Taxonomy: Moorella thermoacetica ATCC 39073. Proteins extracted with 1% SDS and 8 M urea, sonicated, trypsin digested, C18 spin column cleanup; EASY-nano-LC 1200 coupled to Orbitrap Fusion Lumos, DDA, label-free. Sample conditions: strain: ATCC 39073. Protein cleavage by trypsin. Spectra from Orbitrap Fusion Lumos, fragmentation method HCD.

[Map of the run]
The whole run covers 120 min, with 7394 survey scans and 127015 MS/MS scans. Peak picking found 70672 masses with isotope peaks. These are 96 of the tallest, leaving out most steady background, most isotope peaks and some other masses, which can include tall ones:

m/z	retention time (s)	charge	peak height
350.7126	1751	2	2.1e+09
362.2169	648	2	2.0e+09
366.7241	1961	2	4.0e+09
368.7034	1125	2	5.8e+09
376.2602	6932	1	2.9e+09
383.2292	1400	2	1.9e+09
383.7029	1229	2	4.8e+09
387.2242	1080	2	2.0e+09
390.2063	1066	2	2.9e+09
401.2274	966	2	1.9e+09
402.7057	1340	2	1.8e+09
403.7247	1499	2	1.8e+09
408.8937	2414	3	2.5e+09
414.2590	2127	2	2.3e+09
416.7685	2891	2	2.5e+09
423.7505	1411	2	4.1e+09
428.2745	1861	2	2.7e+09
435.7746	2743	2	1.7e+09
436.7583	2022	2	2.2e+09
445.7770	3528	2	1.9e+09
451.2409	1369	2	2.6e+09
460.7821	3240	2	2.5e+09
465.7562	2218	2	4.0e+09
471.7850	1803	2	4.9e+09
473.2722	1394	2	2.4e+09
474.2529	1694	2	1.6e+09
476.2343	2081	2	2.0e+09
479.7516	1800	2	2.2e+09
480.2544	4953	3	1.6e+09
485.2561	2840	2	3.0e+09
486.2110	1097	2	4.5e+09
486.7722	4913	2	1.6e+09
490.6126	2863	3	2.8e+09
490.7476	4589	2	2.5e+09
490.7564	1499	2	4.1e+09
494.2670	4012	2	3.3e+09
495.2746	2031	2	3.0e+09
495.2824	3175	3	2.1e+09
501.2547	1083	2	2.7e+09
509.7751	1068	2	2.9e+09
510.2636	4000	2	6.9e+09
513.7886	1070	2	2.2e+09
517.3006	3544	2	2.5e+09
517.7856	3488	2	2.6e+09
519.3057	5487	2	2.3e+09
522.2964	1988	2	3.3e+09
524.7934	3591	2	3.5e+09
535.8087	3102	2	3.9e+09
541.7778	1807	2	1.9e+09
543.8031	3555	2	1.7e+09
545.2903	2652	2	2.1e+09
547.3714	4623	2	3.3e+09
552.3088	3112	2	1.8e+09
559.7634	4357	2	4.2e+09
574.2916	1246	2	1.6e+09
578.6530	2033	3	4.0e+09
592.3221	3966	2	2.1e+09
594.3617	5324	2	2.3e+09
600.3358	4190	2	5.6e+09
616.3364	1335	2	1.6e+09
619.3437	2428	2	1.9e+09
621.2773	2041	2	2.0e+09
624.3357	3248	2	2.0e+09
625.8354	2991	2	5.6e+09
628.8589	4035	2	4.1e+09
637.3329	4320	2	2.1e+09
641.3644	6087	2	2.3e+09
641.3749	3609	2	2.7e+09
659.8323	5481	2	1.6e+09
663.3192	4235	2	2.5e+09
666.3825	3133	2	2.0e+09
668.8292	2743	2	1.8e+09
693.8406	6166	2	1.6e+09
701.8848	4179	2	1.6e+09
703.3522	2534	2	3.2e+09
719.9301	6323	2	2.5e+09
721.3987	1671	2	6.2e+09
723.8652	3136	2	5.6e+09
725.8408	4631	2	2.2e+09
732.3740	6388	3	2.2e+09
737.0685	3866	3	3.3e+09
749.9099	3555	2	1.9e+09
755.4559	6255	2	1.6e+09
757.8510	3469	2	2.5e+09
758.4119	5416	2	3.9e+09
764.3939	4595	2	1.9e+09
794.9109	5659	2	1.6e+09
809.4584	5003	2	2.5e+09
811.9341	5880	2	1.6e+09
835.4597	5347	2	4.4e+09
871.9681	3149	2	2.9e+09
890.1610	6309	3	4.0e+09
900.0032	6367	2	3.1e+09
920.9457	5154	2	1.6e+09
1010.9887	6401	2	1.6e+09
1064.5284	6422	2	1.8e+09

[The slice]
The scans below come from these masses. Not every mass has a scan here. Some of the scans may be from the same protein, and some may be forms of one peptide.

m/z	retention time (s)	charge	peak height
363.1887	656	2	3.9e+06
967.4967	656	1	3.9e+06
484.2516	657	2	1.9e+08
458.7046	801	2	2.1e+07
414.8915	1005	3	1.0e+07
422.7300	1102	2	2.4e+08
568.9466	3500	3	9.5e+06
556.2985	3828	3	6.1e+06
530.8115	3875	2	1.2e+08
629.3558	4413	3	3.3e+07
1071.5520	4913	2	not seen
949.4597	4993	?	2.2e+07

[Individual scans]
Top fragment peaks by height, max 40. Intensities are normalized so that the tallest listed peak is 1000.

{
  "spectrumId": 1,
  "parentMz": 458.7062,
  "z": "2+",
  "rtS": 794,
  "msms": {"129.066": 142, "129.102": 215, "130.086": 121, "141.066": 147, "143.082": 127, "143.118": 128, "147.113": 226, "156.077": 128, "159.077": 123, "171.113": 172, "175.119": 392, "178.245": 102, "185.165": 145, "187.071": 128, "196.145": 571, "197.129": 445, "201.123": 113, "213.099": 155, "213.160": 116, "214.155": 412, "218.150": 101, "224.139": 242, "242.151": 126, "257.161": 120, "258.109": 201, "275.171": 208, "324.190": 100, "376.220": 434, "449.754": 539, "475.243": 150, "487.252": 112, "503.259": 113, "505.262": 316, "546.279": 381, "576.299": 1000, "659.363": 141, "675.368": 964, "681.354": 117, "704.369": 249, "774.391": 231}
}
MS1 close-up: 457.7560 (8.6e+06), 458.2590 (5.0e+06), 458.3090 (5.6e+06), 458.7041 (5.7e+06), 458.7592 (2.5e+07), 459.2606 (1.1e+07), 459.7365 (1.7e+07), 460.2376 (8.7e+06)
Fragment matches: 156.077 = y(1) +H, 213.099 = y(2) +G, 187.071 = b(2) +AD, 159.077 = a(2)
First choice: ADSSTLEGH (prob. 30%)
From: Small ribosomal subunit protein uS4 (rpsD, Q2RFS5), if the peptide is right

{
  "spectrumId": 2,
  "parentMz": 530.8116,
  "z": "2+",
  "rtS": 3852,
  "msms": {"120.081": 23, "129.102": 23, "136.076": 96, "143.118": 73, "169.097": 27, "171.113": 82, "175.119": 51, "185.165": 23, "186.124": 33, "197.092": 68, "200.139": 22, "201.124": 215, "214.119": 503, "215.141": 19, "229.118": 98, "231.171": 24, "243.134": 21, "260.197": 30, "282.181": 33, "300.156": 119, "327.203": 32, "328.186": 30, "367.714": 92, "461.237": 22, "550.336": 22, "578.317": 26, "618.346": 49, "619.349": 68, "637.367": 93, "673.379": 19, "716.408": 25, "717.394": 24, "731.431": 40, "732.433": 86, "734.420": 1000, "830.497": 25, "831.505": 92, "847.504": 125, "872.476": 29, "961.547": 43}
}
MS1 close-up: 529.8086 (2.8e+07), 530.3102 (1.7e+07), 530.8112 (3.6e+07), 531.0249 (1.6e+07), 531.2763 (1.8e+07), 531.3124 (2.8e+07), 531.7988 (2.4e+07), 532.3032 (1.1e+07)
Fragment matches: 175.119 = y(1) +R, 550.336 = y(4) +YLV, 637.367 = y(5) +S, 734.420 = y(6) +P, 367.714 = y(6)++, 847.504 = y(7) +I, 961.547 = y(8) +N, 214.119 = b(2) +VN, 327.203 = b(3) +I, 716.408 = y(6)-H2O, 717.394 = y(6)-NH3, 197.092 = b(2)-NH3, 186.124 = a(2), 461.237 = internal-IPSY, 136.076 = imm(Y)
First choice: VNIPSYLVR (prob. 99%)
From: Small ribosomal subunit protein uS4 (rpsD, Q2RFS5)

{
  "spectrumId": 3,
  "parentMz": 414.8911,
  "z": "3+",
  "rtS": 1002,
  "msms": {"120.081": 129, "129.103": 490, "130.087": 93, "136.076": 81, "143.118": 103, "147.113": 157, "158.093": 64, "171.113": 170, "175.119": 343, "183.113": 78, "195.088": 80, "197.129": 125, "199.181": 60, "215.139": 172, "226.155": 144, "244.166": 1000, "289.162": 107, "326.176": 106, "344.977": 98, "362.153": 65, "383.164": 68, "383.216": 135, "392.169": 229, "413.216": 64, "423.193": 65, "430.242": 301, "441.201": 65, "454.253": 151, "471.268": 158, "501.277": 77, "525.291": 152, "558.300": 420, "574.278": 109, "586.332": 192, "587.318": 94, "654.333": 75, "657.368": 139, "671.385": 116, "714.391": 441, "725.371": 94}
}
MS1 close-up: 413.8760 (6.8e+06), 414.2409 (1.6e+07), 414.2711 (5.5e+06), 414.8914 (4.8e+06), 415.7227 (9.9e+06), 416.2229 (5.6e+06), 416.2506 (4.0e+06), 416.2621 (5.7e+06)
Fragment matches: 175.119 = y(1) +R, 383.216 = y(3) +AH, 454.253 = y(4) +A, 525.291 = y(5) +A, 654.333 = y(6) +E, 725.371 = y(7) +A, 158.093 = y(1)-NH3, 120.081 = imm(F)
First choice: FKEIAEAAAHR (prob. 99%)
From: Small ribosomal subunit protein uS4 (rpsD, Q2RFS5)

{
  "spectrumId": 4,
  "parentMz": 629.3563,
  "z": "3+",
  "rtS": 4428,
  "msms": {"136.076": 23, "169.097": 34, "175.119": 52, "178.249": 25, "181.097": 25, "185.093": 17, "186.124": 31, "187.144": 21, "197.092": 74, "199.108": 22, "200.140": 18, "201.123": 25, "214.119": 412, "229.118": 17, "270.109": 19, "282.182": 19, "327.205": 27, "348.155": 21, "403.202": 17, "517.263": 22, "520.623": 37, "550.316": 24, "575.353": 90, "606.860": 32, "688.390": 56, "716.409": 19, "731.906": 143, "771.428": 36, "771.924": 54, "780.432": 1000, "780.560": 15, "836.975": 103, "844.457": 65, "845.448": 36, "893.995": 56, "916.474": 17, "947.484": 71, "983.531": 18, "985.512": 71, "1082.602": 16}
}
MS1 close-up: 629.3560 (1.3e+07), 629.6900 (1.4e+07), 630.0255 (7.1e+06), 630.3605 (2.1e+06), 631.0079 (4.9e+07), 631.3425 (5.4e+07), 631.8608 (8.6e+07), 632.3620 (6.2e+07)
Compared with scan 2, the neutral mass is about 825.44 Da heavier. Shared peaks include that scan's b(2), b(3) and y(1). Shifted by that mass, divided by the ion's charge: scan 2's y(6)++ to 780.432 (y(14)++ here).
Fragment matches: 175.119 = y(1) +R, 575.353 = y(5), 844.457 = y(8) +PGD, 550.316 = y(10)++ +VR, 606.860 = y(11)++ +L, 688.390 = y(12)++ +Y, 731.906 = y(13)++ +S, 780.432 = y(14)++ +P, 520.623 = y(14)+++, 836.975 = y(15)++ +I, 893.995 = y(16)++ +N, 214.119 = b(2) +VN, 327.205 = b(3) +I, 983.531 = y(9)-NH3, 1082.602 = y(10)-NH3, 771.428 = y(14)-H2O++, 771.924 = y(14)-NH3++, 197.092 = b(2)-NH3, 186.124 = a(2), 185.093 = internal-PS, 201.123 = internal-IS, 270.109 = internal-PGD, 348.155 = internal-PSY, 716.409 = internal-PSYLVR, 136.076 = imm(Y)
First choice: VNIPSYLVRPGDTISVR (prob. 99%)
From: Small ribosomal subunit protein uS4 (rpsD, Q2RFS5)

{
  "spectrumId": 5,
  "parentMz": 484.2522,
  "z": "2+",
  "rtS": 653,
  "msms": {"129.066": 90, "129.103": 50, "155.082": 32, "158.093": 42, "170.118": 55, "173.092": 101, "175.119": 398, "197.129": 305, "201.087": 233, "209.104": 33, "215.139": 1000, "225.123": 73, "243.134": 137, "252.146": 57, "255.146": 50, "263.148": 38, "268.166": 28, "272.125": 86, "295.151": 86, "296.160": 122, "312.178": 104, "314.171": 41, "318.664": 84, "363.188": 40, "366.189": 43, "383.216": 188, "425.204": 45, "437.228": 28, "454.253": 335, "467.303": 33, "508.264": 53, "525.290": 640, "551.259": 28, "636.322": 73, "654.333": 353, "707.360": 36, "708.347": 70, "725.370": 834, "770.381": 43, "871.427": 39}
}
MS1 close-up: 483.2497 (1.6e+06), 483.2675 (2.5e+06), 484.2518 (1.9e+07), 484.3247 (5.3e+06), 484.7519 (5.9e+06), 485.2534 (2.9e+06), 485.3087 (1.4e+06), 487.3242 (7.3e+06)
Against scan 3, the neutral mass is about 275.16 Da lighter. Shared peaks include that scan's y(1), y(3), y(4), y(5), y(6) and y(7).
Fragment matches: 175.119 = y(1) +R, 312.178 = y(2) +H, 383.216 = y(3) +A, 454.253 = y(4) +A, 525.290 = y(5) +A, 263.148 = y(5)++, 654.333 = y(6) +E, 725.370 = y(7) +A, 363.188 = y(7)++, 243.134 = b(2) +EI, 314.171 = b(3) +A, 158.093 = y(1)-NH3, 295.151 = y(2)-NH3, 366.189 = y(3)-NH3, 437.228 = y(4)-NH3, 508.264 = y(5)-NH3, 636.322 = y(6)-H2O, 318.664 = y(6)-H2O++, 707.360 = y(7)-H2O, 708.347 = y(7)-NH3, 225.123 = b(2)-H2O, 296.160 = b(3)-H2O, 425.204 = b(4)-H2O, 215.139 = a(2), 173.092 = internal-AE-CO, 201.087 = internal-AE, 209.104 = internal-AH, 272.125 = internal-AEA
First choice: EIAEAAAHR (prob. 99%)
From: Small ribosomal subunit protein uS4 (rpsD, Q2RFS5)

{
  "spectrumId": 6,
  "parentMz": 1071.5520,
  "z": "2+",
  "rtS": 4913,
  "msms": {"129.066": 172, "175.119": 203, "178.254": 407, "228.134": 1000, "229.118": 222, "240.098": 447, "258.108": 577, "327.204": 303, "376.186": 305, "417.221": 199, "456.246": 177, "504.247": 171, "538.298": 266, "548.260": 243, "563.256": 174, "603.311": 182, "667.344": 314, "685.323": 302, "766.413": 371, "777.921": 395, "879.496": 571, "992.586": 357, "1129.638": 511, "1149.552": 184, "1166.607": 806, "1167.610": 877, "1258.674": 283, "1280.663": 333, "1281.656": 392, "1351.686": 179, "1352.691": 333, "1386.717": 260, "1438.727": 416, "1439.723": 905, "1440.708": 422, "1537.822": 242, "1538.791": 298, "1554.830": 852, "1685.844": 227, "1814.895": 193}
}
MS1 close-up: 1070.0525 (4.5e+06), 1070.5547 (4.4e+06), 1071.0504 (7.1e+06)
Fragment matches: 175.119 = y(1) +R, 538.298 = y(4) +LYS, 667.344 = y(5) +E, 766.413 = y(6) +V, 879.496 = y(7) +I, 992.586 = y(8) +L, 1129.638 = y(9) +H, 1258.674 = y(10) +E, 1554.830 = y(13) +PAQ, 777.921 = y(13)++, 258.108 = b(2) +EQ, 1537.822 = y(13)-NH3, 240.098 = b(2)-H2O, 563.256 = internal-PAQEH
First choice: EQIDTPAQEHLIVELYSR picked at isotope +1 (prob. 99%)
From: Small ribosomal subunit protein uS4 (rpsD, Q2RFS5)

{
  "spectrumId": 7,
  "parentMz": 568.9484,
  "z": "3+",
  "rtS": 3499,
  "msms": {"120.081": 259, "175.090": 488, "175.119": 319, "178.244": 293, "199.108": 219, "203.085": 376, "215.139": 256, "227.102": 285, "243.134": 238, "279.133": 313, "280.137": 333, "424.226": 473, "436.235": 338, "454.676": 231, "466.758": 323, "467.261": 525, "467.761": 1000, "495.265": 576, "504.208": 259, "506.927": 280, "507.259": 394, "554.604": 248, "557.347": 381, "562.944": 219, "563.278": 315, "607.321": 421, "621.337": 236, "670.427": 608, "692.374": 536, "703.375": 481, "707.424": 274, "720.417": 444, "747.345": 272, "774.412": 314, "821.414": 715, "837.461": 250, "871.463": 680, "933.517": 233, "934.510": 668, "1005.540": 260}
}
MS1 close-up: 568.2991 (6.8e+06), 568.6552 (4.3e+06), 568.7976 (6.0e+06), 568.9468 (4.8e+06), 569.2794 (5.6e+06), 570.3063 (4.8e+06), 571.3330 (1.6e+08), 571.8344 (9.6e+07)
Fragment matches: 175.119 = y(1) +R, 557.347 = y(5), 670.427 = y(6) +L, 506.927 = y(14)+++, 562.944 = p-H2O+++, 563.278 = p-NH3+++, 507.259 = y(14)+++ isotope
First choice: ADSSTLEGHVLALPTR, carrying a potassium ion in place of a proton (+37.956 Da) at an undetermined site (prob. 40%)
From: Small ribosomal subunit protein uS4 (rpsD, Q2RFS5), if the peptide is right

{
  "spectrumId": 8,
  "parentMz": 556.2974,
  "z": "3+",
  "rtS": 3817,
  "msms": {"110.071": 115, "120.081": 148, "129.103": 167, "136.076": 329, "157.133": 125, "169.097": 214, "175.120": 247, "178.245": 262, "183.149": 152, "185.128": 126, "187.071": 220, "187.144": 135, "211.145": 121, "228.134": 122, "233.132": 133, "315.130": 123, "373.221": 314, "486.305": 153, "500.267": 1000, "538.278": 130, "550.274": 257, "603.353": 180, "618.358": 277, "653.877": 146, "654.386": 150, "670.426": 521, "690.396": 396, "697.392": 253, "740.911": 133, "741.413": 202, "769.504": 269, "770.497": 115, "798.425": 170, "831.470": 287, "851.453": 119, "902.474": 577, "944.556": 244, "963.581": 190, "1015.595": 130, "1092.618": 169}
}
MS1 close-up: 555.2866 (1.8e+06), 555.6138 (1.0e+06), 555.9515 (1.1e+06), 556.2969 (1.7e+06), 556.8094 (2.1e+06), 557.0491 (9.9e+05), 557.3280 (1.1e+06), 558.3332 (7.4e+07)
Fragment matches: 175.120 = y(1) +R, 373.221 = y(3) +PT, 486.305 = y(4) +L, 670.426 = y(6) +LA, 769.504 = y(7) +V, 963.581 = y(9) +GH, 1092.618 = y(10) +E, 603.353 = y(11)++ +L, 653.877 = y(12)++ +T, 697.392 = y(13)++ +S, 740.911 = y(14)++ +S, 798.425 = y(15)++ +D, 187.071 = b(2) +AD, 110.071 = imm(H), 741.413 = y(14)++ isotope
First choice: ADSSTLEGHVLALPTR (prob. 99%)
From: Small ribosomal subunit protein uS4 (rpsD, Q2RFS5)

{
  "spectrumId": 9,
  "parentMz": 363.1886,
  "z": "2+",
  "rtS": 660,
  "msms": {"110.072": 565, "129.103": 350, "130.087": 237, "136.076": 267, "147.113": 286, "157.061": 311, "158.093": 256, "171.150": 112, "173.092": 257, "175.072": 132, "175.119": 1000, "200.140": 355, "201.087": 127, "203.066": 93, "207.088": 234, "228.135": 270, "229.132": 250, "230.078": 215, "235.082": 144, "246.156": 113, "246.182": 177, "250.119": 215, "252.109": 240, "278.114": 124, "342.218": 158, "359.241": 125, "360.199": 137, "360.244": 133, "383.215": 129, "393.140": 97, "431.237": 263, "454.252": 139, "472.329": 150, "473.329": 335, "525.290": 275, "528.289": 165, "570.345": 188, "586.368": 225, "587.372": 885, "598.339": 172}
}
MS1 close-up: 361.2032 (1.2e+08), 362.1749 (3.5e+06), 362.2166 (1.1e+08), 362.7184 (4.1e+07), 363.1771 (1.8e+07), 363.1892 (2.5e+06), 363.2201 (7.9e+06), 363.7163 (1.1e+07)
Against scan 5, the neutral mass is about 242.13 Da lighter. The two peak together, so the shorter may have broken off the longer in the ion source. Shared peaks include scan 5's y(1), y(3), y(4) and y(5).
Fragment matches: 175.119 = y(1) +R, 383.215 = y(3) +AH, 454.252 = y(4) +A, 525.290 = y(5) +A, 201.087 = b(2) +AE, 158.093 = y(1)-NH3, 173.092 = a(2), 110.072 = imm(H)
First choice: AEAAAHR (prob. 90%)
From: Small ribosomal subunit protein uS4 (rpsD, Q2RFS5)

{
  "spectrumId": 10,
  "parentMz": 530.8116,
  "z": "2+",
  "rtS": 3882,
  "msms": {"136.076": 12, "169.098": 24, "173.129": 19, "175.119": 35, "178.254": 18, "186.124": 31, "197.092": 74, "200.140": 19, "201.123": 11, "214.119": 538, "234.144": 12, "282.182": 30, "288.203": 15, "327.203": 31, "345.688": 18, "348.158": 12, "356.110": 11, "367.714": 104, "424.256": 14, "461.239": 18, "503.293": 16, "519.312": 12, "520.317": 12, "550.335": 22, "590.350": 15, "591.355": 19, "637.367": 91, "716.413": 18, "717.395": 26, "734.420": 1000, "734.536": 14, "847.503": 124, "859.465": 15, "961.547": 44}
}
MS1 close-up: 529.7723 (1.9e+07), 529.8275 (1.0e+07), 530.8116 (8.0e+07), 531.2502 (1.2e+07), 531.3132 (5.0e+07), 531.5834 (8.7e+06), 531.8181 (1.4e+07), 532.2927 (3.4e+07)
The same precursor as scan 2 and at about the same time. The peaks in common include that scan's b(3), y(1), y(4), y(5), y(6), y(6)++, y(7) and y(8).
Fragment matches: 175.119 = y(1) +R, 550.335 = y(4) +YLV, 637.367 = y(5) +S, 734.420 = y(6) +P, 367.714 = y(6)++, 847.503 = y(7) +I, 961.547 = y(8) +N, 214.119 = b(2) +VN, 327.203 = b(3) +I, 424.256 = b(4) +P, 716.413 = y(6)-H2O, 717.395 = y(6)-NH3, 197.092 = b(2)-NH3, 186.124 = a(2), 348.158 = internal-PSY, 461.239 = internal-IPSY, 136.076 = imm(Y)
First choice: VNIPSYLVR (prob. 99%)
From: Small ribosomal subunit protein uS4 (rpsD, Q2RFS5)

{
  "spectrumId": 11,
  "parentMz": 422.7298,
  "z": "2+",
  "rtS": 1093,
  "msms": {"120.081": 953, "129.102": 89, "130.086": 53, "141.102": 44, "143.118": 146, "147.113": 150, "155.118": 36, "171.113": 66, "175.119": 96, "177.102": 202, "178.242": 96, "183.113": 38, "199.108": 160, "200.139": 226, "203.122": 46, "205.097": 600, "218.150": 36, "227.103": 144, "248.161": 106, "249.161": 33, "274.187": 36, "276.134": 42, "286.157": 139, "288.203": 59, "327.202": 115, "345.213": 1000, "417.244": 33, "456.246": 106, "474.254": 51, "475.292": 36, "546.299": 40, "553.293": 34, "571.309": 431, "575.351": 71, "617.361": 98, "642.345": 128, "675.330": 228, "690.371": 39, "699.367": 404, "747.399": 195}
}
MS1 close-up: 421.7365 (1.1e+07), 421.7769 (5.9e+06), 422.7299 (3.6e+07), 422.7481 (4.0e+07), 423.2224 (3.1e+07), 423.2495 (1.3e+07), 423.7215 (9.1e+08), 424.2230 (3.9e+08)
Fragment matches: 175.119 = y(1) +R, 274.187 = y(2) +V, 575.351 = y(5) +TIS, 690.371 = y(6) +D, 747.399 = y(7) +G
First choice: PGDTISVR (prob. 85%)
From: Small ribosomal subunit protein uS4 (rpsD, Q2RFS5)

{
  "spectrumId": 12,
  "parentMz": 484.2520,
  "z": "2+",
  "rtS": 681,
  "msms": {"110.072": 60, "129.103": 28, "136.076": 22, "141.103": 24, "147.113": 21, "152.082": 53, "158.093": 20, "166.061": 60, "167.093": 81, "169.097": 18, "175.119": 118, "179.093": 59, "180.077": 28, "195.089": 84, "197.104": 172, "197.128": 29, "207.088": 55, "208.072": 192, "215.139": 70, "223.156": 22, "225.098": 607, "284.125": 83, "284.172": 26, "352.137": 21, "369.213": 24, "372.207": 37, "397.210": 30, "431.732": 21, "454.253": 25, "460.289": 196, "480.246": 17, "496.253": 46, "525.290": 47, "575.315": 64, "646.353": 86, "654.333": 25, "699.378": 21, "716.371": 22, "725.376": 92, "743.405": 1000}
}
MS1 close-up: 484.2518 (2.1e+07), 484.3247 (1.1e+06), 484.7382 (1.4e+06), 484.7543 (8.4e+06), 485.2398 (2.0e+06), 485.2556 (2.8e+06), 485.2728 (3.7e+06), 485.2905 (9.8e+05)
Same precursor as scan 5 and at about the same time. Recurring here: that scan's y(1), y(4), y(5), y(6) and y(7).
Fragment matches: 175.119 = y(1) +R, 454.253 = y(4) +AAH, 525.290 = y(5) +A, 654.333 = y(6) +E, 725.376 = y(7) +A, 158.093 = y(1)-NH3, 215.139 = a(2), 110.072 = imm(H)
First choice: EIAEAAAHR (prob. 90%)
From: Small ribosomal subunit protein uS4 (rpsD, Q2RFS5)

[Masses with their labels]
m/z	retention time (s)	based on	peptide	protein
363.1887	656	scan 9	AEAAAHR	rpsD
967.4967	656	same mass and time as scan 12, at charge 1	EIAEAAAHR	rpsD
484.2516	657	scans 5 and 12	EIAEAAAHR	rpsD
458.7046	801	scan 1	ADSSTLEGH (only a guess)	rpsD, if the peptide is right
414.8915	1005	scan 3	FKEIAEAAAHR	rpsD
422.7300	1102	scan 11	PGDTISVR	rpsD
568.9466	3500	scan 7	ADSSTLEGHVLALPTR plus a potassium ion in place of a proton (+37.956 Da), site not determined (only a guess)	rpsD, if the peptide is right
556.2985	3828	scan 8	ADSSTLEGHVLALPTR	rpsD
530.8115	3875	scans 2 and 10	VNIPSYLVR	rpsD
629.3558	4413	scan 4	VNIPSYLVRPGDTISVR	rpsD
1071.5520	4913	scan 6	EQIDTPAQEHLIVELYSR picked at isotope +1	rpsD
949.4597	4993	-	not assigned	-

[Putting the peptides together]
- Scans 2, 3, 4, 5, 6, 8, 9, 10, 11 and 12: 8 peptides of Small ribosomal subunit protein uS4 (rpsD, Q2RFS5). These scans cover residues 132-148, 157-167 and 175-208 of its 208 residues. Scans 1 and 7 may belong here too.